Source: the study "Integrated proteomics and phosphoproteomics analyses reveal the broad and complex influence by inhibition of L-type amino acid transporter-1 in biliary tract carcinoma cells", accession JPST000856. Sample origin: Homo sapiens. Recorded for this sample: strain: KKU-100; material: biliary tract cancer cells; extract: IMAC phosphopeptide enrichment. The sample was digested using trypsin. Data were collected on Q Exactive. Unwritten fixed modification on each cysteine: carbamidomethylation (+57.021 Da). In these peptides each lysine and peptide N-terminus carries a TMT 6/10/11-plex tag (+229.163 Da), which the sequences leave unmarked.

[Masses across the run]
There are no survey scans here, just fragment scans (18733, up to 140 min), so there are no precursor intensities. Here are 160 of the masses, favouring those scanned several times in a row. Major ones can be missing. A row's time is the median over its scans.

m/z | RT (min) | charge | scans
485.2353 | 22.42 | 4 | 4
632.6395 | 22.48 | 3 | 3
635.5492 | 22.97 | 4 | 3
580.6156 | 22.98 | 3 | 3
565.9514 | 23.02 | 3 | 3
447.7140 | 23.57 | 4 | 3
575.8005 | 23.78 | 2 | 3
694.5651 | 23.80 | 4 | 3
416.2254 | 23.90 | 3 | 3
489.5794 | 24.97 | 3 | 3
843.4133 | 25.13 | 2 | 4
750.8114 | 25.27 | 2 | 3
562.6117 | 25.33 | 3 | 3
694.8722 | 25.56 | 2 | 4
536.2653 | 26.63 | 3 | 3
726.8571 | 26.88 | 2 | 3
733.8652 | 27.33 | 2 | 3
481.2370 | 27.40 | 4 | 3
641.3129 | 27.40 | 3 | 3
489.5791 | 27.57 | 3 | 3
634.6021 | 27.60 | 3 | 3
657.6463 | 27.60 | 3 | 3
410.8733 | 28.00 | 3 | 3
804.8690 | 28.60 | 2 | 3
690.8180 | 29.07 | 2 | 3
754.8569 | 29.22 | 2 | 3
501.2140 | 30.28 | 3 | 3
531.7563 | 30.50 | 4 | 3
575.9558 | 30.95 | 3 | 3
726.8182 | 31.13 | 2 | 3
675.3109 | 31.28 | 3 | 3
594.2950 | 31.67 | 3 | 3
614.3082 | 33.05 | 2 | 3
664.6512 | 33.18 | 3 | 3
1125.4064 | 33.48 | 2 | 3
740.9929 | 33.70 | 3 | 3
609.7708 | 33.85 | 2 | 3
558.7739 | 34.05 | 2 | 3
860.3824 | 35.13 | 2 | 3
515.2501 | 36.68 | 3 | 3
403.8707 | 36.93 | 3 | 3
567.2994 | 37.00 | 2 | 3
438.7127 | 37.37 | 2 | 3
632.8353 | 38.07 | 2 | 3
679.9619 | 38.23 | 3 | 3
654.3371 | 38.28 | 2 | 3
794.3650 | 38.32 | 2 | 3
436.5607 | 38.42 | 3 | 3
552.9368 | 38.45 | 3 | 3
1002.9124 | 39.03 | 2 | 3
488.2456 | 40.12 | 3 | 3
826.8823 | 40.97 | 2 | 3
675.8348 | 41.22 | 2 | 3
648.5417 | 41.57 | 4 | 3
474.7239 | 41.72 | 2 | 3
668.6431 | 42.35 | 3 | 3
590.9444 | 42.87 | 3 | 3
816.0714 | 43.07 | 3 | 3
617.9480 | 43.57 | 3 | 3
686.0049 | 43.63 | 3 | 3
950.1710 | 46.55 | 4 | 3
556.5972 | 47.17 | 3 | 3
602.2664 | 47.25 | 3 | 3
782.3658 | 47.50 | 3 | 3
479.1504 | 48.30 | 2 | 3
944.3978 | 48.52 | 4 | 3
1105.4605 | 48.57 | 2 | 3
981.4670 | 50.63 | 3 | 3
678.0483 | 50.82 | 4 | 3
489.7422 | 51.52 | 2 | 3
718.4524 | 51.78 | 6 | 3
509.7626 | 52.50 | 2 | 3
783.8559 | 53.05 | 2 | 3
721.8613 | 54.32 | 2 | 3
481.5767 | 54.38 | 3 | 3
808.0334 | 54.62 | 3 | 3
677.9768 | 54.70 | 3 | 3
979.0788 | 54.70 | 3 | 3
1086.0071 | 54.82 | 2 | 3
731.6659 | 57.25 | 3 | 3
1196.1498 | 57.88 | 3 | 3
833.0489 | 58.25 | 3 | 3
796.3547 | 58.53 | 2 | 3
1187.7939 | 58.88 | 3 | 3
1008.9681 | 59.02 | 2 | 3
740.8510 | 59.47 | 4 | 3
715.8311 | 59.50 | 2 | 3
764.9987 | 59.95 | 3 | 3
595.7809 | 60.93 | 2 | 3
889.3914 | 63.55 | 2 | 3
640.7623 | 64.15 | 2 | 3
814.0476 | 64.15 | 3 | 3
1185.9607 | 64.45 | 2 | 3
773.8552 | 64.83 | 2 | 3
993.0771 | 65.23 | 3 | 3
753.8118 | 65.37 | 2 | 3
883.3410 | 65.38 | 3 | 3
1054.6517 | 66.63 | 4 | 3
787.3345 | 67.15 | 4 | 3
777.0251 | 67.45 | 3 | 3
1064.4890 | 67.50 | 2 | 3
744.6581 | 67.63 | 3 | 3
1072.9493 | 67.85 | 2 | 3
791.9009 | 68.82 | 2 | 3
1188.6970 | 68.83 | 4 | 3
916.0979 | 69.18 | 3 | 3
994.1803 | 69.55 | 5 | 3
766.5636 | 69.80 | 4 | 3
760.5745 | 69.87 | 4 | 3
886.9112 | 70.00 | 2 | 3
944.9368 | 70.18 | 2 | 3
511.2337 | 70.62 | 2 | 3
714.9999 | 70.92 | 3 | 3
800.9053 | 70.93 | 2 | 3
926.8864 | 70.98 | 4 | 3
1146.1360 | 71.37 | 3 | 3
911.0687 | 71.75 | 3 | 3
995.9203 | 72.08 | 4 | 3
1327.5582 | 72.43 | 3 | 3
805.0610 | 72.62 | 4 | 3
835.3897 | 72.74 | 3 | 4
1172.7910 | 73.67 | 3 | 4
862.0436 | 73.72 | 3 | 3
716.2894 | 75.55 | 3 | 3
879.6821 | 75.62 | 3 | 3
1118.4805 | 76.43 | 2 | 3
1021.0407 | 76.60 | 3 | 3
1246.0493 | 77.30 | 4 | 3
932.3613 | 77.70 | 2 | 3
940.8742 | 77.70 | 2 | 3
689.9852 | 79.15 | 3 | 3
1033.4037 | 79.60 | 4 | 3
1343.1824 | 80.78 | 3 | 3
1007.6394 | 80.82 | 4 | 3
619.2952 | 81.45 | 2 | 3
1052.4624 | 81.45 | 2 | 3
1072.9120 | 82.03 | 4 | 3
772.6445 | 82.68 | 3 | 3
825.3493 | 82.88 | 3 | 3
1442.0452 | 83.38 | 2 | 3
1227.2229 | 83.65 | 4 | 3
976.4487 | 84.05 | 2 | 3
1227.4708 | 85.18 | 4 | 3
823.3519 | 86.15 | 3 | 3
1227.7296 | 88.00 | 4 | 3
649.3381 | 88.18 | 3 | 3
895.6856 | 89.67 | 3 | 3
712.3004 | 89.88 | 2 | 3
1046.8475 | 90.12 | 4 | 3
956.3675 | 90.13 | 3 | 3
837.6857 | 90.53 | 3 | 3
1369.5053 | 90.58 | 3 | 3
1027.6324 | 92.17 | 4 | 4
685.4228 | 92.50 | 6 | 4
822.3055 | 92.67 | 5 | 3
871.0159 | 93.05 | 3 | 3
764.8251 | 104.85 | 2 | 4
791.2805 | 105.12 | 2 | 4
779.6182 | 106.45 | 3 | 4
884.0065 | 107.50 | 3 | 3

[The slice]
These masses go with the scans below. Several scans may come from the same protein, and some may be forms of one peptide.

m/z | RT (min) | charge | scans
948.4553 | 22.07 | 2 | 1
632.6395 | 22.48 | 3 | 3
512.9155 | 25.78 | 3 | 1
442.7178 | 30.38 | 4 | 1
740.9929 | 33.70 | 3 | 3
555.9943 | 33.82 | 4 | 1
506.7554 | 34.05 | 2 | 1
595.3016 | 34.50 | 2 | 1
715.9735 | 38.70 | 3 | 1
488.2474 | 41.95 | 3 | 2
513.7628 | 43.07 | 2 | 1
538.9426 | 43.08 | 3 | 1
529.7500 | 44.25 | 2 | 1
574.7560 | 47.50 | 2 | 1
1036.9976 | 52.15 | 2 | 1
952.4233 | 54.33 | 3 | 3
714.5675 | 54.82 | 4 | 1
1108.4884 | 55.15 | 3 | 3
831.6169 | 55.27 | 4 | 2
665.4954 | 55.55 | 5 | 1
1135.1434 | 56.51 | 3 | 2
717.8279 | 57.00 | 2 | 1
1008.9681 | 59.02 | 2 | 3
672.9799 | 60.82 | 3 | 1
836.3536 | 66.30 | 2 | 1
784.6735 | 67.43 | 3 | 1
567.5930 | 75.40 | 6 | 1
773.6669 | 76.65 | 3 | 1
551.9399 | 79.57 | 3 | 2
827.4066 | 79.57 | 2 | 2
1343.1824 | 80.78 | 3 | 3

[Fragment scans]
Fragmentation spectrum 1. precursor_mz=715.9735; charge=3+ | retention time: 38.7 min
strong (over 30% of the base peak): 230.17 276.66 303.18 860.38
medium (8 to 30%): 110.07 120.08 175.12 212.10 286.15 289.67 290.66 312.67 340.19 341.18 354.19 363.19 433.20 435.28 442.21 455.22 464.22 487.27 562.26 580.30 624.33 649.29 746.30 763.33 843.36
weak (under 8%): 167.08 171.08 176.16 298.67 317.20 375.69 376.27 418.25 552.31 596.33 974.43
Rank 1: STS[Phospho]HTSDFNPNSGSDQR 95%
Protein: Ataxin-2 (ATXN2, Q99700)
Peak annotations: 110.07: Imm-H | 120.08: Imm-F | 175.12: y1 | 212.10: int NP | 230.17: whole tag | 286.15: y2-NH3 | 303.18: y2 | 312.67: b4-H3PO4²⁺ | 317.20: b1 | 363.19: b5-H3PO4²⁺ | 418.25: b2 | 464.22: b7-H3PO4²⁺ | 487.27: b3-H3PO4 | 562.26: y5 | 624.33: b4-H3PO4 | 649.29: y6 | 746.30: y7-NH3 | 763.33: y7 | 843.36: y8-NH3 | 860.38: y8 | 974.43: y9

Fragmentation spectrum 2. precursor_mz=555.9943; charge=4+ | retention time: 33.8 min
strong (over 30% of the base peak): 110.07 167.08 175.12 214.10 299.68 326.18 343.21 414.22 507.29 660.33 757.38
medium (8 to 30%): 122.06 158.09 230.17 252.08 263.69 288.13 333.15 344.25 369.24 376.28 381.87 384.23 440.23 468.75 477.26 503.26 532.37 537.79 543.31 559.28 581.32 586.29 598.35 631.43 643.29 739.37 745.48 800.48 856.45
Rank 1: RPDHSGGS[Phospho]PS[Phospho]PPTSEPAR 98%
Protein: Smad nuclear-interacting protein 1 (SNIP1, Q8TAD8)
Peak annotations: 110.07: Imm-H | 158.09: y1-NH3 | 175.12: y1 | 230.17: whole tag | 299.68: b3²⁺ | 326.18: y3-NH3 | 343.21: y3 | 440.23: b6²⁺ | 468.75: b7²⁺ | 503.26: b8-H3PO4²⁺ | 559.28: y5 | 581.32: b3-NH3 | 598.35: b3 | 660.33: y6 | 739.37: y7-H2O | 757.38: y7

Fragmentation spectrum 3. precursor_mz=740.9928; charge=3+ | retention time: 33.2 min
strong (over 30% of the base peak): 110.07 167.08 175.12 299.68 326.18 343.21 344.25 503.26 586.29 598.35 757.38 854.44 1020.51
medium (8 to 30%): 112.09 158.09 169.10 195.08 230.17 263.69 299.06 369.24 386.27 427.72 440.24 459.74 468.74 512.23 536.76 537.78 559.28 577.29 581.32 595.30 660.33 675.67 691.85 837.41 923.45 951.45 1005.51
Same neutral mass as scan 2, at another charge. Recurring here: that scan's b3²⁺, b6²⁺, b7²⁺, y1, y3, y5, y6 and y7.
Rank 1: RPDHSGGS[Phospho]PS[Phospho]PPTSEPAR 98%
Protein: Smad nuclear-interacting protein 1 (SNIP1, Q8TAD8)
Peak annotations: 110.07: Imm-H | 112.09: Imm-R-NH3 | 158.09: y1-NH3 | 169.10: int PA | 175.12: y1 | 230.17: whole tag | 299.68: b3²⁺ | 326.18: y3-NH3 | 343.21: y3 | 386.27: b1 | 427.72: y8²⁺ | 440.24: b6²⁺ | 459.74: b7-H2O²⁺ | 468.74: b7²⁺ | 503.26: b8-H3PO4²⁺ | 512.23: int PPTSE | 559.28: y5 | 581.32: b3-NH3 | 598.35: b3 | 660.33: y6 | 757.38: y7 | 837.41: y8-NH3 | 854.44: y8 | 923.45: y9-H3PO4 | 1005.51: b8-H3PO4 | 1020.51: y10-H3PO4

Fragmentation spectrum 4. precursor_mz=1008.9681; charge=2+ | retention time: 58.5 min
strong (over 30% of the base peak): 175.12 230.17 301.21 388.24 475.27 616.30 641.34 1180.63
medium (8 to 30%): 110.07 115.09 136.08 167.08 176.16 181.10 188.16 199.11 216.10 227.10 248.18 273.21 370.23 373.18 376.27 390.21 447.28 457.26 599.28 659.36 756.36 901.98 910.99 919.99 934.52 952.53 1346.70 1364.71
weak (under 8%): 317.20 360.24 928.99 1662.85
Rank 1: ASSPS[Phospho]PLTIGT[Phospho]PESQR 75%; or ASSPSPLT[Phospho]IGT[Phospho]PESQR 15%; or ASS[Phospho]PSPLTIGT[Phospho]PESQR 10%
Protein: mRNA-decapping enzyme 1A (DCP1A, Q9NPI6)
Peak annotations, taking the likeliest candidate: 175.12: y1 | 199.11: int PE-CO | 216.10: int SQ | 227.10: int PE | 230.17: whole tag | 273.21: a1 | 301.21: b1 | 360.24: a2 | 370.23: b2-H2O | 373.18: y3-NH3 | 388.24: b2 | 390.21: y3 | 447.28: a3 | 457.26: b3-H2O | 475.27: b3 | 599.28: y5-NH3 | 616.30: y5 | 641.34: b5-H3PO4 | 756.36: y7-H3PO4 | 952.53: b8-H3PO4 | 1180.63: y11-H3PO4

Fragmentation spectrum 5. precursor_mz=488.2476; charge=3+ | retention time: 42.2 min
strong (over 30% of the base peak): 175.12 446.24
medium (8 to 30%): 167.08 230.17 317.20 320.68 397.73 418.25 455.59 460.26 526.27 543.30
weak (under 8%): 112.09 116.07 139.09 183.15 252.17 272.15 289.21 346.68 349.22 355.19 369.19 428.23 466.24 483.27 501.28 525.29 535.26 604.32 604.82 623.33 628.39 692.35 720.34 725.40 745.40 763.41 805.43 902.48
Rank 1: SEPIS[Phospho]PPRDR 90%
Protein: Myocyte-specific enhancer factor 2A (MEF2A, Q02078)
Peak annotations: 112.09: Imm-R-NH3 | 175.12: y1 | 230.17: whole tag | 272.15: y4²⁺ | 289.21: a1 | 317.20: b1 | 320.68: y5²⁺ | 355.19: y6-H3PO4²⁺ | 369.19: int PRD | 418.25: a2 | 428.23: b2-H2O | 446.24: b2 | 455.59: precursor-H3PO4³⁺ | 460.26: y8-H3PO4²⁺ | 466.24: int PPRD | 525.29: b3-H2O | 526.27: y4-NH3 | 543.30: b3 | 623.33: y5-NH3 | 725.40: b5-H3PO4

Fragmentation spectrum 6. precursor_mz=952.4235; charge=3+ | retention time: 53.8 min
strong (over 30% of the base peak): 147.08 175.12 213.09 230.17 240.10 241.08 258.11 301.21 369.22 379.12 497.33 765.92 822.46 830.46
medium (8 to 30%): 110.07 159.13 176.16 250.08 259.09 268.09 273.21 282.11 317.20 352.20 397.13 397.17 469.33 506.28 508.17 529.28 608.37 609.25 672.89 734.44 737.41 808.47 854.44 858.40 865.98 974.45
Rank 1: SPDAEEANS[Phospho]PDVTAGCDPAGVHPPR 80%; or SPDAEEANSPDVT[Phospho]AGCDPAGVHPPR 10%
Protein: RNA cytosine C(5)-methyltransferase NSUN2 (NSUN2, Q08J23)
Peak annotations, taking the likeliest candidate: 110.07: Imm-H | 175.12: y1 | 230.17: whole tag | 317.20: b1 | 352.20: y3-NH3 | 369.22: y3 | 506.28: y4 | 529.28: b3 | 830.46: y8 | 858.40: b6

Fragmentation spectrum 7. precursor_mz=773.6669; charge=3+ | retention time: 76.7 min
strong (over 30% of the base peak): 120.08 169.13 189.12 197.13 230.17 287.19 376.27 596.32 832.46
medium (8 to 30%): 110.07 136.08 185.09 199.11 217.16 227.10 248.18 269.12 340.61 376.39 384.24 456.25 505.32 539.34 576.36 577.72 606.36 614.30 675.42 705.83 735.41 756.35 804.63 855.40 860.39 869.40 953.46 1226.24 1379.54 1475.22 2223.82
Rank 1: unidentified

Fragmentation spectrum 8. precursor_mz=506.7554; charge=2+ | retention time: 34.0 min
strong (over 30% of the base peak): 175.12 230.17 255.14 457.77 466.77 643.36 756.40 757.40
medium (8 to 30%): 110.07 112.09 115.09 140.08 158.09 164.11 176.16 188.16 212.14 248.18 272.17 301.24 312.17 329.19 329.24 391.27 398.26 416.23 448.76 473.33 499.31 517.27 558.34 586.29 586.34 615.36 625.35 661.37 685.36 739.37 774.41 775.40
Rank 1: VS[Phospho]TSGPR 98%
Protein: Keratin, type II cytoskeletal 8 (KRT8, P05787) (or a close relative)
Peak annotations: 112.09: Imm-R-NH3 | 158.09: y1-NH3 | 175.12: y1 | 230.17: whole tag | 255.14: y2-NH3 | 272.17: y2 | 301.24: a1 | 312.17: y3-NH3 | 329.19: y3 | 329.24: b1 | 398.26: b2-H3PO4 | 416.23: y4 | 457.77: precursor-H3PO4²⁺ | 499.31: b3-H3PO4 | 517.27: y5 | 586.29: y6-H3PO4 | 586.34: b4-H3PO4 | 643.36: b5-H3PO4

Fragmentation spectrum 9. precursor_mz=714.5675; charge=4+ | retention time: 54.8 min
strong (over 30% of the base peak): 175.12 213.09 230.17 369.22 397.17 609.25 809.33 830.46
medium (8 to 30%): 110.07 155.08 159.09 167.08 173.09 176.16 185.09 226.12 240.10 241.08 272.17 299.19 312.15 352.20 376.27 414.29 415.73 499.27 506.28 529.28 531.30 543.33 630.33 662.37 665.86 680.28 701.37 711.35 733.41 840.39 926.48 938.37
Rank 1: S[Phospho]PDAEEANSPDVTAGCDPAGVHPPR 99%
Protein: RNA cytosine C(5)-methyltransferase NSUN2 (NSUN2, Q08J23)
Peak annotations: 110.07: Imm-H | 155.08: int TA-H2O | 167.08: int SP-H2O | 173.09: int TA | 175.12: y1 | 185.09: int SP | 213.09: int PD | 226.12: int PAG | 230.17: whole tag | 272.17: y2 | 312.15: int PDV | 352.20: y3-NH3 | 369.22: y3 | 397.17: b1 | 415.73: y8²⁺ | 506.28: y4 | 609.25: b3 | 662.37: y6 | 680.28: b4 | 711.35: b5-H3PO4 | 733.41: y7 | 809.33: b5 | 830.46: y8 | 840.39: b6-H3PO4 | 938.37: b6

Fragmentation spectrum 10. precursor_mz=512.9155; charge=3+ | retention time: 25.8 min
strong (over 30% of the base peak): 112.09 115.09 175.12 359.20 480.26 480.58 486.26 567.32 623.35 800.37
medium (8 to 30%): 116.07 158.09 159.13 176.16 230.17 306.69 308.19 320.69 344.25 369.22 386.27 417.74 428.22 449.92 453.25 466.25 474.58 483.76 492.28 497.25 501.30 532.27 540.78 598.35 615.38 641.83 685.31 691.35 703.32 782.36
Rank 1: RDRPPCS[Phospho]PSR 99%
Protein: Polypyrimidine tract-binding protein 3 (PTBP3, O95758)
Peak annotations: 112.09: Imm-R-NH3 | 158.09: y1-NH3 | 175.12: y1 | 230.17: whole tag | 320.69: b3-NH3²⁺ | 359.20: y3 | 369.22: b4-NH3²⁺ | 386.27: b1 | 417.74: b5-NH3²⁺ | 428.22: y4-H3PO4 | 480.26: precursor-H3PO4³⁺ | 501.30: b2 | 540.78: b7-H3PO4²⁺ | 685.31: y6-H3PO4 | 782.36: y7-H3PO4

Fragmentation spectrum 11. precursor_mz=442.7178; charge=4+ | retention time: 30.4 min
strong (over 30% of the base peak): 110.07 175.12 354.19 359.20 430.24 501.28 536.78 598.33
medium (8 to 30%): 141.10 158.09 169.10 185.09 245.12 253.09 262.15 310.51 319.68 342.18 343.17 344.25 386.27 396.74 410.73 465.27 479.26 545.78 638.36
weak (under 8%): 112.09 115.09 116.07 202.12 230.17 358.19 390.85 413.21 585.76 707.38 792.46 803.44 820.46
Rank 1: RHDS[Phospho]LHDPAAPSR 99%
Protein: Ankyrin repeat and SAM domain-containing protein 1A (ANKS1A, Q92625)
Peak annotations: 110.07: Imm-H | 112.09: Imm-R-NH3 | 141.10: int PA-CO | 158.09: y1-NH3 | 169.10: int PA | 175.12: y1 | 185.09: int PS | 230.17: whole tag | 245.12: y2-NH3 | 253.09: int HD | 262.15: y2 | 319.68: b3²⁺ | 342.18: y3-NH3 | 354.19: b4-H3PO4²⁺ | 359.20: y3 | 386.27: b1 | 390.85: b7³⁺ | 410.73: b5-H3PO4²⁺ | 413.21: y4-NH3 | 430.24: y4 | 479.26: b6-H3PO4²⁺ | 501.28: y5 | 536.78: b7-H3PO4²⁺ | 585.76: b7²⁺ | 598.33: y6 | 638.36: b3 | 707.38: b4-H3PO4 | 820.46: b5-H3PO4

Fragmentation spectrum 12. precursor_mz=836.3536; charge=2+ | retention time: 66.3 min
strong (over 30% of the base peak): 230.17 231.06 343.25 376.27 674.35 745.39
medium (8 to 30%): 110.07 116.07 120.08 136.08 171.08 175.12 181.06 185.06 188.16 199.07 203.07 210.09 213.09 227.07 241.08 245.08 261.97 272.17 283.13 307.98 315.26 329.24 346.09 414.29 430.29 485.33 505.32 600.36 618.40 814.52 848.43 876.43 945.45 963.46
Rank 1: ISEDAMSTASS[Phospho]TY 35%; or ISEDAMSTAS[Phospho]STY 30%; or ISEDAMSTASSTY[Phospho] 20%; or ISEDAMST[Phospho]ASSTY 10%
Protein: Serine/threonine-protein phosphatase 4 regulatory subunit 1 (PPP4R1, Q8TF05)
Peak annotations, taking the likeliest candidate: 136.08: Imm-Y | 230.17: whole tag | 283.13: y2 | 315.26: a1 | 343.25: b1 | 430.29: b2 | 674.35: b4 | 745.39: b5 | 848.43: a6 | 876.43: b6 | 945.45: b7-H2O | 963.46: b7

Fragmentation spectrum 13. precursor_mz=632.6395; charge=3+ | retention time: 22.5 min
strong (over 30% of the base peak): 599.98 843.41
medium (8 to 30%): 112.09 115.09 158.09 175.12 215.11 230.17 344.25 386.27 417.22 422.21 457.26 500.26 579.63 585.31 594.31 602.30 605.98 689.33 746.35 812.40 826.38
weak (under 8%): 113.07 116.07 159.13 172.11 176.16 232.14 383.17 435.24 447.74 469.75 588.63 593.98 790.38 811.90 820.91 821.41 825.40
Rank 1: RTS[Phospho]NERPGSGQGQGR 50%; or RT[Phospho]SNERPGSGQGQGR 45%
Protein: Smad nuclear-interacting protein 1 (SNIP1, Q8TAD8)
Peak annotations, taking the likeliest candidate: 112.09: Imm-R-NH3 | 158.09: y1-NH3 | 175.12: y1 | 215.11: y2-NH3 | 230.17: whole tag | 232.14: y2 | 386.27: b1 | 417.22: y4 | 422.21: y9²⁺ | 500.26: y10²⁺ | 599.98: precursor-H3PO4³⁺ | 602.30: y6 | 689.33: y7 | 746.35: y8 | 825.40: y9-H2O | 826.38: y9-NH3 | 843.41: y9

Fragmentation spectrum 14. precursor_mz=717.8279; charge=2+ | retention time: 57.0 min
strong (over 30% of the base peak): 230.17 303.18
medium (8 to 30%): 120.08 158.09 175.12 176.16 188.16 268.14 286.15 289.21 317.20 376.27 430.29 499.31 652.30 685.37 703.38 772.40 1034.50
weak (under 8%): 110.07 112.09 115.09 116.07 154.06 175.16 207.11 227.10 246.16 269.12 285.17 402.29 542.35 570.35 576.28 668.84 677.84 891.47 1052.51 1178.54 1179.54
Rank 1: SIS[Phospho]ADSFDQR 99%
Protein: B-cell CLL/lymphoma 9 protein (BCL9, O00512)
Peak annotations: 112.09: Imm-R-NH3 | 120.08: Imm-F | 158.09: y1-NH3 | 175.12: y1 | 230.17: whole tag | 285.17: y2-H2O | 286.15: y2-NH3 | 289.21: a1 | 303.18: y2 | 317.20: b1 | 402.29: a2 | 430.29: b2 | 499.31: b3-H3PO4 | 570.35: b4-H3PO4 | 652.30: y5 | 668.84: precursor-H3PO4²⁺ | 685.37: b5-H3PO4 | 772.40: b6-H3PO4 | 1034.50: b8-H3PO4

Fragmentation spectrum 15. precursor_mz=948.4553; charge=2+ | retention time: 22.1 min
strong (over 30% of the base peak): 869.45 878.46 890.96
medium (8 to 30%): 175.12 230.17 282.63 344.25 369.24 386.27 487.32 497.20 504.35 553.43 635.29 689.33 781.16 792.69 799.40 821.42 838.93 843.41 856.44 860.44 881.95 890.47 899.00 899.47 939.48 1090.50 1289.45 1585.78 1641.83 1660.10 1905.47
Rank 1: RTS[Phospho]NERPGSGQGQGR 75%; or RT[Phospho]SNERPGSGQGQGR 15%
Protein: Smad nuclear-interacting protein 1 (SNIP1, Q8TAD8)
Peak annotations, taking the likeliest candidate: 175.12: y1 | 230.17: whole tag | 386.27: b1 | 487.32: b2 | 689.33: y7 | 843.41: y9 | 899.47: precursor-H3PO4²⁺

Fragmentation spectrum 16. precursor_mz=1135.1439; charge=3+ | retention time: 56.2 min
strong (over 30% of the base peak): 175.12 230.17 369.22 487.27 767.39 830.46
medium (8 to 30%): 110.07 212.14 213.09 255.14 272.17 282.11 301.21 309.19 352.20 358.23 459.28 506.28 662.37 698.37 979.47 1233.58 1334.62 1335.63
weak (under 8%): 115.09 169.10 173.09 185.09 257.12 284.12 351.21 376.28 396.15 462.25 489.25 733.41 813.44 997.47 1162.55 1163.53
Against scan 9, this peptide measures about 548.17 Da heavier. Recurring here: scan 9's y1, y2, y3, y4, y6, y7 and y8.
Rank 1: AGEPNS[Phospho]PDAEEANS[Phospho]PDVTAGCDPAGVHPPR 95%
Protein: RNA cytosine C(5)-methyltransferase NSUN2 (NSUN2, Q08J23)
Peak annotations: 110.07: Imm-H | 169.10: int PA | 173.09: int TA | 175.12: y1 | 185.09: int PD-CO | 213.09: int PD | 230.17: whole tag | 255.14: y2-NH3 | 272.17: y2 | 284.12: int GEP | 301.21: b1 | 351.21: y3-H2O | 352.20: y3-NH3 | 358.23: b2 | 369.22: y3 | 459.28: a3 | 462.25: int PAGVH | 487.27: b3 | 489.25: y4-NH3 | 506.28: y4 | 662.37: y6 | 698.37: b5 | 733.41: y7 | 767.39: b6-H3PO4 | 813.44: y8-NH3 | 830.46: y8 | 979.47: b8-H3PO4 | 1162.55: y11 | 1233.58: y12 | 1334.62: y13 | 1335.63: y13 isotope

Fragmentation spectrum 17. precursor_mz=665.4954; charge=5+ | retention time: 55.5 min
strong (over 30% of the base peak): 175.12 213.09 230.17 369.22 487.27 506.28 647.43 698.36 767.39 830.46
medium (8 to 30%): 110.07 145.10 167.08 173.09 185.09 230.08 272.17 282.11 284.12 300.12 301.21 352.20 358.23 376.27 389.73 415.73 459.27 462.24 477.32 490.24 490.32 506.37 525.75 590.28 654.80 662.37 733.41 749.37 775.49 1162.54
Compared with scan 16, the neutral mass is about 79.97 Da lighter. The peaks in common include that scan's y1, y2, y3, y4, y6, y7, y8 and y11.
Rank 1: AGEPNS[Phospho]PDAEEANSPDVTAGCDPAGVHPPR 90%
Protein: RNA cytosine C(5)-methyltransferase NSUN2 (NSUN2, Q08J23)
Peak annotations: 110.07: Imm-H | 145.10: int TA-CO | 167.08: int SP-H2O | 173.09: int TA | 175.12: y1 | 185.09: int SP | 213.09: int PD | 230.17: whole tag | 272.17: y2 | 282.11: int SPD-H2O | 284.12: int GEP | 300.12: int SPD | 301.21: b1 | 352.20: y3-NH3 | 358.23: b2 | 369.22: y3 | 415.73: y8²⁺ | 459.27: a3 | 462.24: int PAGVH | 487.27: b3 | 506.28: y4 | 662.37: y6 | 698.36: b5 | 733.41: y7 | 767.39: b6-H3PO4 | 830.46: y8 | 1162.54: y11

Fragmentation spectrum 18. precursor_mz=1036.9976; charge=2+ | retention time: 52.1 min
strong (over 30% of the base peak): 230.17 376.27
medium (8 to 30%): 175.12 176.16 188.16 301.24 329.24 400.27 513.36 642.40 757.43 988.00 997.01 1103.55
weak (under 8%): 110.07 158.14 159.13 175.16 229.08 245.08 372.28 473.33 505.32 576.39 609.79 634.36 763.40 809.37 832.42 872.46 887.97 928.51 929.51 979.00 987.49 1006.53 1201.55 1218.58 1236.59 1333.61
Rank 1: VALEN[Deamidated]DDRS[Phospho]EEEK 90%
Protein: Ataxin-2 (ATXN2, Q99700)
Peak annotations: 230.17: whole tag | 245.08: int EN[Deamidated] | 301.24: a1 | 329.24: b1 | 372.28: a2 | 376.27: y1 | 400.27: b2 | 505.32: y2 | 513.36: b3 | 609.79: y8-H3PO4²⁺ | 634.36: y3 | 642.40: b4 | 757.43: b5 | 763.40: y4 | 832.42: y5-H3PO4 | 872.46: b6 | 987.49: b7 | 988.00: precursor-H3PO4²⁺ | 1103.55: y7-H3PO4 | 1218.58: y8-H3PO4 | 1333.61: y9-H3PO4

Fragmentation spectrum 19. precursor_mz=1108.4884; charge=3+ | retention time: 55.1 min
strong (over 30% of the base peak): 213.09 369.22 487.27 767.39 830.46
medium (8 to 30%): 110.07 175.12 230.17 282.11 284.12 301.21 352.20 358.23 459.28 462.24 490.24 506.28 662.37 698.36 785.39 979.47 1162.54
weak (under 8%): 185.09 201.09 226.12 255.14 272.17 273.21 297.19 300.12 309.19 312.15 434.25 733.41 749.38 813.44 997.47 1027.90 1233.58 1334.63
Same neutral mass as scan 17, in a different charge state and at about the same time. A modification may sit on another residue here, which would move the fragments between the two sites. Recurring here: scan 17's y1, y2, y3, y4, y6, y7, y8 and y11.
Rank 1: AGEPNSPDAEEANS[Phospho]PDVTAGCDPAGVHPPR 50%; or AGEPNS[Phospho]PDAEEANSPDVTAGCDPAGVHPPR 45%
Protein: RNA cytosine C(5)-methyltransferase NSUN2 (NSUN2, Q08J23)
Peak annotations, taking the likeliest candidate: 110.07: Imm-H | 175.12: y1 | 185.09: int SP | 201.09: int AE | 213.09: int PD | 226.12: int PAG | 230.17: whole tag | 255.14: y2-NH3 | 272.17: y2 | 273.21: a1 | 282.11: int SPD-H2O | 284.12: int GEP | 300.12: int SPD | 301.21: b1 | 312.15: int PDV | 352.20: y3-NH3 | 358.23: b2 | 369.22: y3 | 459.28: a3 | 462.24: int PAGVH | 487.27: b3 | 506.28: y4 | 662.37: y6 | 698.36: b5 | 733.41: y7 | 767.39: b6-H2O | 785.39: b6 | 813.44: y8-NH3 | 830.46: y8 | 979.47: b8-H2O | 997.47: b8 | 1162.54: y11 | 1233.58: y12 | 1334.63: y13

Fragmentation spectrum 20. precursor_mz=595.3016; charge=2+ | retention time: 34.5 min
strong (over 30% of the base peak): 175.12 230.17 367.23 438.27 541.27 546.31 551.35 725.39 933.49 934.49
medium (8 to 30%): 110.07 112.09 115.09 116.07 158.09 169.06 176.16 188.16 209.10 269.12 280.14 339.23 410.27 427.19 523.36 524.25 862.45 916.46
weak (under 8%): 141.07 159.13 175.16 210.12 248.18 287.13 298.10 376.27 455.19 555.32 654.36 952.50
Rank 1: HAIPS[Phospho]AER 99%
Protein: La-related protein 4B (LARP4B, Q92615)
Peak annotations: 110.07: Imm-H | 112.09: Imm-R-NH3 | 158.09: y1-NH3 | 175.12: y1 | 230.17: whole tag | 287.13: y2-NH3 | 339.23: a1 | 367.23: b1 | 410.27: a2 | 438.27: b2 | 523.36: a3 | 541.27: y5-H3PO4 | 546.31: precursor-H3PO4²⁺ | 551.35: b3 | 654.36: y6-H3PO4 | 725.39: y7-H3PO4

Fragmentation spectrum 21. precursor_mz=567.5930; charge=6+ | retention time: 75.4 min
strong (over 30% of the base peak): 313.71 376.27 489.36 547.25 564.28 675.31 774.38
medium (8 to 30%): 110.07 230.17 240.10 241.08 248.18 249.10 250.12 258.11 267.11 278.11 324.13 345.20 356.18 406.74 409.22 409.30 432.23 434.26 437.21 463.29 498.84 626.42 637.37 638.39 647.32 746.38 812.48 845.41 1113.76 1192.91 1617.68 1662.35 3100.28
Rank 1: DSDQVAQS[Phospho]DGEES[Phospho]PAAEEQLLGEHIK 90%
Protein: Protein transport protein Sec31A (SEC31A, O94979)
Peak annotations: 110.07: Imm-H | 230.17: whole tag | 240.10: int EQ-H2O | 249.10: int EH-H2O | 258.11: int EQ | 267.11: int EH | 313.71: y3²⁺ | 324.13: int GEH | 345.20: b1 | 376.27: y1 | 406.74: y5²⁺ | 432.23: b2 | 437.21: int LGEH | 463.29: y6²⁺ | 489.36: y2 | 547.25: b3 | 626.42: y3 | 647.32: a4 | 675.31: b4 | 746.38: a5 | 774.38: b5 | 812.48: y5 | 845.41: b6

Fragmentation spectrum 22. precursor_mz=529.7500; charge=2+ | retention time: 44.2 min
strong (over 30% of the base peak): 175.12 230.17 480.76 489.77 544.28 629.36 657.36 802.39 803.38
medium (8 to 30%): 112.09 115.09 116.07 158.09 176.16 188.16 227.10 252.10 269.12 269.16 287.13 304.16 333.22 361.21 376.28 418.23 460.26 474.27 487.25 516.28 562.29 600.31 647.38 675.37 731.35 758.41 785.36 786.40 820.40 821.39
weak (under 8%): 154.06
Rank 1: MGS[Phospho]GIER 99%
Protein: Heterogeneous nuclear ribonucleoprotein M (HNRNPM, P52272)
Peak annotations: 112.09: Imm-R-NH3 | 158.09: y1-NH3 | 175.12: y1 | 230.17: whole tag | 287.13: y2-NH3 | 304.16: y2 | 333.22: a1 | 361.21: b1 | 418.23: b2 | 474.27: y4 | 480.76: precursor-H3PO4²⁺ | 487.25: b3-H3PO4 | 544.28: b4-H3PO4 | 600.31: y6-H3PO4 | 657.36: b5-H3PO4 | 786.40: b6-H3PO4

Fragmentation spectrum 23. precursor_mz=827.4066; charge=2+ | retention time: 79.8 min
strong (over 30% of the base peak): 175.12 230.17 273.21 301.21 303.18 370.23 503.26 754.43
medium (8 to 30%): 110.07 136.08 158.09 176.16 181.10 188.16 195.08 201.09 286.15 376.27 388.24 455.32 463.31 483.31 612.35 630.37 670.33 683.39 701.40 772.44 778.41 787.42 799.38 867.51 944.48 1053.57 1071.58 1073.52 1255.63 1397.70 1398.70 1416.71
Rank 1: AS[Phospho]LEAAIADAEQR 99%
Protein: Keratin, type II cytoskeletal 8 (KRT8, P05787) (or a close relative)
Peak annotations: 158.09: y1-NH3 | 175.12: y1 | 201.09: int EA | 230.17: whole tag | 273.21: a1 | 286.15: y2-NH3 | 301.21: b1 | 303.18: y2 | 370.23: b2-H3PO4 | 483.31: b3-H3PO4 | 503.26: y4 | 612.35: b4-H3PO4 | 683.39: b5-H3PO4 | 754.43: b6-H3PO4 | 778.41: precursor-H3PO4²⁺ | 867.51: b7-H3PO4 | 944.48: y9 | 1053.57: b9-H3PO4 | 1073.52: y10 | 1255.63: y12-H3PO4

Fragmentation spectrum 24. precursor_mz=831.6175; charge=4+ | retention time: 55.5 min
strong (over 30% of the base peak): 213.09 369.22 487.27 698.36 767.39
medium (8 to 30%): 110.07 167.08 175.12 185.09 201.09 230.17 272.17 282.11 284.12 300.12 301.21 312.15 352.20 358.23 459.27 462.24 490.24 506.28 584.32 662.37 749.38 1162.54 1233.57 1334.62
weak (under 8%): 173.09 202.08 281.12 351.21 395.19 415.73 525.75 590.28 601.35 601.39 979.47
Same neutral mass as scan 17, at another charge and at about the same time. Shared peaks include scan 17's b5, y1, y2, y3, y4, y6, y8²⁺ and y11.
Rank 1: AGEPNS[Phospho]PDAEEANSPDVTAGCDPAGVHPPR 99%
Protein: RNA cytosine C(5)-methyltransferase NSUN2 (NSUN2, Q08J23)
Peak annotations: 110.07: Imm-H | 167.08: int SP-H2O | 173.09: int TA | 175.12: y1 | 185.09: int SP | 201.09: int AE | 202.08: int NS | 213.09: int PD | 230.17: whole tag | 272.17: y2 | 282.11: int SPD-H2O | 284.12: int GEP | 300.12: int SPD | 301.21: b1 | 312.15: int PDV | 351.21: y3-H2O | 352.20: y3-NH3 | 358.23: b2 | 369.22: y3 | 415.73: y8²⁺ | 459.27: a3 | 462.24: int PAGVH | 487.27: b3 | 506.28: y4 | 584.32: b4 | 662.37: y6 | 698.36: b5 | 767.39: b6-H3PO4 | 979.47: b8-H3PO4 | 1162.54: y11 | 1233.57: y12 | 1334.62: y13

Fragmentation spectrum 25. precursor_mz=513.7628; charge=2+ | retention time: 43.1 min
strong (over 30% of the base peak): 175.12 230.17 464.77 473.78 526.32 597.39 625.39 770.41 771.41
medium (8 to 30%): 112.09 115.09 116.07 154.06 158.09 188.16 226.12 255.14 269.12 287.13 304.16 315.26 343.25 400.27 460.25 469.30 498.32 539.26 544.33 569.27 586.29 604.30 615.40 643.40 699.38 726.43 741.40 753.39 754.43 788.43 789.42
Rank 1: IGS[Phospho]GVER 99%
Protein: Heterogeneous nuclear ribonucleoprotein M (HNRNPM, P52272)
Peak annotations: 112.09: Imm-R-NH3 | 158.09: y1-NH3 | 175.12: y1 | 230.17: whole tag | 287.13: y2-NH3 | 304.16: y2 | 315.26: a1 | 343.25: b1 | 400.27: b2 | 460.25: y4 | 464.77: precursor-H3PO4²⁺ | 469.30: b3-H3PO4 | 526.32: b4-H3PO4 | 586.29: y6-H3PO4 | 625.39: b5-H3PO4 | 754.43: b6-H3PO4

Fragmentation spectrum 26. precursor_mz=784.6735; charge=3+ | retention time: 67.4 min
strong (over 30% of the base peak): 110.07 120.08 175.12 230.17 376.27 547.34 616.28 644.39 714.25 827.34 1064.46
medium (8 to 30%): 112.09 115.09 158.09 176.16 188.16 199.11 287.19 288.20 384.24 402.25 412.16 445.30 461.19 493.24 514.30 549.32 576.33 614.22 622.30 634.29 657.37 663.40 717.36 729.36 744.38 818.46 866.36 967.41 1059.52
Rank 1: SDS[Phospho]DLLTCSPTEDATMGSR 60%; or S[Phospho]DSDLLTCSPTEDATMGSR 30%
Protein: Ankyrin repeat and SAM domain-containing protein 1A (ANKS1A, Q92625)
Peak annotations, taking the likeliest candidate: 112.09: Imm-R-NH3 | 158.09: y1-NH3 | 175.12: y1 | 230.17: whole tag | 616.28: b4-H3PO4 | 622.30: y6 | 714.25: b4 | 729.36: b5-H3PO4 | 827.34: b5 | 866.36: y8 | 967.41: y9 | 1064.46: y10

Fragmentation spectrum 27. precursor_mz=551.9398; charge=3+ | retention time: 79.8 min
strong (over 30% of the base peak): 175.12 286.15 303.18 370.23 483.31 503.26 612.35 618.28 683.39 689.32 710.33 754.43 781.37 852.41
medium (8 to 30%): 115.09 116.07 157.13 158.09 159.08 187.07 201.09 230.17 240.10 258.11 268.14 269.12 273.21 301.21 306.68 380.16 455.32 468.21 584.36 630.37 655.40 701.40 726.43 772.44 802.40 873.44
The same neutral mass as scan 23, in a different charge state and at about the same time. Shared peaks include that scan's b1, y1, y2 and y4.
Rank 1: AS[Phospho]LEAAIADAEQR 99%
Protein: Keratin, type II cytoskeletal 8 (KRT8, P05787) (or a close relative)
Peak annotations: 158.09: y1-NH3 | 159.08: int AD-CO | 175.12: y1 | 187.07: int AD | 201.09: int EA | 230.17: whole tag | 240.10: int EQ-H2O | 258.11: int EQ | 273.21: a1 | 286.15: y2-NH3 | 301.21: b1 | 303.18: y2 | 370.23: b2-H3PO4 | 468.21: b2 | 483.31: b3-H3PO4 | 503.26: y4 | 612.35: b4-H3PO4 | 618.28: y5 | 683.39: b5-H3PO4 | 689.32: y6 | 710.33: b4 | 754.43: b6-H3PO4 | 781.37: b5 | 802.40: y7 | 852.41: b6 | 873.44: y8

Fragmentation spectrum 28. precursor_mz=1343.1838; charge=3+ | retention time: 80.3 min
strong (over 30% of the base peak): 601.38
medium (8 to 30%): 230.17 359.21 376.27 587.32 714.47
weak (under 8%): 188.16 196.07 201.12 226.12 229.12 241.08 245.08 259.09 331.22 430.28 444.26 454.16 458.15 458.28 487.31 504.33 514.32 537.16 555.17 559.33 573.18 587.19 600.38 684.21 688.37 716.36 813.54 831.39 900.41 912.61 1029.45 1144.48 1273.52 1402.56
Rank 1: no reliable match

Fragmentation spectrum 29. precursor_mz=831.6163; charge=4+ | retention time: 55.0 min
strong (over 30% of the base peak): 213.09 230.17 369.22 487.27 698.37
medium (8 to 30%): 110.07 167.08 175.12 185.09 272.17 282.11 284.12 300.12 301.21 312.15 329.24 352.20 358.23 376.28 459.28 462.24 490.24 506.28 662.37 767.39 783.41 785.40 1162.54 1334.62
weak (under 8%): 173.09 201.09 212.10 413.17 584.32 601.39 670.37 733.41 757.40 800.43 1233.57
The same neutral mass as scan 17, at another charge. A modification may sit on another residue here, which would move the fragments between the two sites. The peaks in common include scan 17's b5, y1, y2, y3, y4, y6, y7 and y11.
Rank 1: AGEPNSPDAEEANS[Phospho]PDVTAGCDPAGVHPPR 50%; or AGEPNS[Phospho]PDAEEANSPDVTAGCDPAGVHPPR 45%
Protein: RNA cytosine C(5)-methyltransferase NSUN2 (NSUN2, Q08J23)
Peak annotations, taking the likeliest candidate: 110.07: Imm-H | 167.08: int SP-H2O | 173.09: int TA | 175.12: y1 | 185.09: int SP | 201.09: int AE | 212.10: int PN | 213.09: int PD | 230.17: whole tag | 272.17: y2 | 282.11: int SPD-H2O | 284.12: int GEP | 300.12: int SPD | 301.21: b1 | 312.15: int PDV | 352.20: y3-NH3 | 358.23: b2 | 369.22: y3 | 413.17: int PDAE | 459.28: a3 | 462.24: int PAGVH | 487.27: b3 | 506.28: y4 | 584.32: b4 | 662.37: y6 | 670.37: a5 | 698.37: b5 | 733.41: y7 | 757.40: a6 | 767.39: b6-H2O | 785.40: b6 | 1162.54: y11 | 1233.57: y12 | 1334.62: y13

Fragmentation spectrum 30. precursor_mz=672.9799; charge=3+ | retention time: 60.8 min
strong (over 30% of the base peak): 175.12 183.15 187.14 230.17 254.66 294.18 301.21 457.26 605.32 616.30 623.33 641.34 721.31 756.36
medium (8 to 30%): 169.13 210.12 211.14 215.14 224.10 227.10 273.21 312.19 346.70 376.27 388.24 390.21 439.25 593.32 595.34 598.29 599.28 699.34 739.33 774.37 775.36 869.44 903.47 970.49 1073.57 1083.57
Rank 1: ASS[Phospho]PSPLTIGT[Phospho]PESQR 95%
Protein: mRNA-decapping enzyme 1A (DCP1A, Q9NPI6)
Peak annotations: 175.12: y1 | 183.15: int PL-CO | 187.14: int LT-CO | 211.14: int PL | 215.14: int LT | 227.10: int PE | 230.17: whole tag | 273.21: a1 | 294.18: int PLT-H2O | 301.21: b1 | 312.19: int PLT | 388.24: b2 | 390.21: y3 | 457.26: b3-H3PO4 | 598.29: y5-H2O | 599.28: y5-NH3 | 616.30: y5 | 641.34: b5-H3PO4 | 699.34: y6-H3PO4 | 721.31: b5-H2O | 739.33: b5 | 756.36: y7-H3PO4 | 869.44: y8-H3PO4 | 970.49: y9-H3PO4 | 1083.57: y10-H3PO4

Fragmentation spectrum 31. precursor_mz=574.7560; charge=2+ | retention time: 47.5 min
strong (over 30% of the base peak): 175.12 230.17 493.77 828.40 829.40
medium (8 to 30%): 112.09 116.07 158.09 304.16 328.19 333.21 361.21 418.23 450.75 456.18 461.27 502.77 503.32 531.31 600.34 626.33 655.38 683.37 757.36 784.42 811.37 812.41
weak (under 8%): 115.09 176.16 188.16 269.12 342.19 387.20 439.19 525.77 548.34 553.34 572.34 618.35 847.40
Rank 1: MGLS[Phospho]M[Oxidation]ER 99%
Protein: Heterogeneous nuclear ribonucleoprotein M (HNRNPM, P52272)
Peak annotations: 112.09: Imm-R-NH3 | 158.09: y1-NH3 | 175.12: y1 | 230.17: whole tag | 304.16: y2 | 333.21: a1 | 361.21: b1 | 387.20: y3-CH4SO | 418.23: b2 | 503.32: a3 | 525.77: precursor-H3PO4²⁺ | 531.31: b3 | 600.34: b4-H3PO4

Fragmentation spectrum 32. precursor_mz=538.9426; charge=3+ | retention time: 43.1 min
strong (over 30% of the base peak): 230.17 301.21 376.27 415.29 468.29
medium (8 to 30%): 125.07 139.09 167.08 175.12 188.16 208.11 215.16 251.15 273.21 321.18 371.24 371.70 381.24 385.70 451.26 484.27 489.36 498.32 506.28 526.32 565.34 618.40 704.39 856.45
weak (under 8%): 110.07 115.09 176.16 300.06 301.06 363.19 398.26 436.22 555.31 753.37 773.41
Rank 1: RDAS[Phospho]EEELK 99%
Protein: DnaJ homolog subfamily C member 21 (DNAJC21, Q5F1R6)
Peak annotations: 230.17: whole tag | 251.15: b2²⁺ | 321.18: b4-H3PO4²⁺ | 376.27: y1 | 385.70: b5-H3PO4²⁺ | 484.27: b2-NH3 | 489.36: y2 | 506.28: precursor-H3PO4³⁺ | 555.31: b3-NH3 | 618.40: y3

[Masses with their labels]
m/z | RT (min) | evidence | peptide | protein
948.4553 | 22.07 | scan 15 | RTS[Phospho]NERPGSGQGQGR (site uncertain) | SNIP1
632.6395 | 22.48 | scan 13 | RTS[Phospho]NERPGSGQGQGR (site uncertain) | SNIP1
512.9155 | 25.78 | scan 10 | RDRPPCS[Phospho]PSR | PTBP3
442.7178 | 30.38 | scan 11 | RHDS[Phospho]LHDPAAPSR | ANKS1A
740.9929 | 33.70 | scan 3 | RPDHSGGS[Phospho]PS[Phospho]PPTSEPAR | SNIP1
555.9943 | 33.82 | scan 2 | RPDHSGGS[Phospho]PS[Phospho]PPTSEPAR | SNIP1
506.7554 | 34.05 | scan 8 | VS[Phospho]TSGPR | KRT8 (or a close relative)
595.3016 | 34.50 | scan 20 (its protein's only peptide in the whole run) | HAIPS[Phospho]AER | LARP4B (rests on one peptide)
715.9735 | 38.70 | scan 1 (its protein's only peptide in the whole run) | STS[Phospho]HTSDFNPNSGSDQR | ATXN2 (rests on one peptide)
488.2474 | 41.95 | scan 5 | SEPIS[Phospho]PPRDR | MEF2A
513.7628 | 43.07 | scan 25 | IGS[Phospho]GVER | HNRNPM
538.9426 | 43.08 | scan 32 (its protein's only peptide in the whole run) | RDAS[Phospho]EEELK | DNAJC21 (rests on one peptide)
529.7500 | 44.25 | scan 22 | MGS[Phospho]GIER | HNRNPM
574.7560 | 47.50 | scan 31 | MGLS[Phospho]M[Oxidation]ER | HNRNPM
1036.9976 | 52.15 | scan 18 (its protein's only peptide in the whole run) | VALEN[Deamidated]DDRS[Phospho]EEEK | ATXN2 (rests on one peptide)
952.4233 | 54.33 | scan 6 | SPDAEEANS[Phospho]PDVTAGCDPAGVHPPR (site uncertain) | NSUN2
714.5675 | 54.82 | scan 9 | S[Phospho]PDAEEANSPDVTAGCDPAGVHPPR | NSUN2
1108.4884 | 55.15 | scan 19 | AGEPNSPDAEEANS[Phospho]PDVTAGCDPAGVHPPR (site uncertain) | NSUN2
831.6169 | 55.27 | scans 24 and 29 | AGEPNS[Phospho]PDAEEANSPDVTAGCDPAGVHPPR | NSUN2
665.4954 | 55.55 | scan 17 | AGEPNS[Phospho]PDAEEANSPDVTAGCDPAGVHPPR | NSUN2
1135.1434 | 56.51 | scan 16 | AGEPNS[Phospho]PDAEEANS[Phospho]PDVTAGCDPAGVHPPR | NSUN2
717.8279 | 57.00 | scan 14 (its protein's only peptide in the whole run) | SIS[Phospho]ADSFDQR | BCL9 (rests on one peptide)
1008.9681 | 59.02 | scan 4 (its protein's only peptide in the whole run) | ASSPS[Phospho]PLTIGT[Phospho]PESQR (site uncertain) | DCP1A (rests on one peptide)
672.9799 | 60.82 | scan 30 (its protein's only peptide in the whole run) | ASS[Phospho]PSPLTIGT[Phospho]PESQR | DCP1A (rests on one peptide)
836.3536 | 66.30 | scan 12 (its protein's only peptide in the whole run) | ISEDAMSTASS[Phospho]TY (site uncertain) | PPP4R1 (rests on one peptide)
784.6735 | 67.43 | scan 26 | SDS[Phospho]DLLTCSPTEDATMGSR (site uncertain) | ANKS1A
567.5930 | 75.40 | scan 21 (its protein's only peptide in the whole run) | DSDQVAQS[Phospho]DGEES[Phospho]PAAEEQLLGEHIK | SEC31A (rests on one peptide)
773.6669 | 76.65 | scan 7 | unlabelled | -
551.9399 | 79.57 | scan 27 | AS[Phospho]LEAAIADAEQR | KRT8 (or a close relative)
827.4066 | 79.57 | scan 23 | AS[Phospho]LEAAIADAEQR | KRT8 (or a close relative)
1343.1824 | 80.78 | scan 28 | unlabelled | -

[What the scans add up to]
- Scans 1 and 18: 2 peptides of Ataxin-2 (ATXN2, Q99700). These scans cover residues 458-470 and 528-544 of its 1313 residues.
- Scans 2, 3, 13 and 15: 2 peptides of Smad nuclear-interacting protein 1 (SNIP1, Q8TAD8). These scans cover residues 45-62 and 151-165 of its 396 residues.
- Scans 6, 9, 16, 17, 19, 24 and 29: 2 peptides of RNA cytosine C(5)-methyltransferase NSUN2 (NSUN2, Q08J23). These scans cover residues 738-767 of its 767 residues.
- Scans 8, 23 and 27: 2 peptides of Keratin, type II cytoskeletal 8 (KRT8, P05787). These scans cover residues 12-18 and 329-341 of its 483 residues.
- Scans 11 and 26: 2 peptides of Ankyrin repeat and SAM domain-containing protein 1A (ANKS1A, Q92625). These scans cover residues 626-644 and 884-896 of its 1134 residues.
- Scans 22, 25 and 31: 3 peptides of Heterogeneous nuclear ribonucleoprotein M (HNRNPM, P52272). These scans cover residues 450-456, 479-485 and 525-531 of its 730 residues.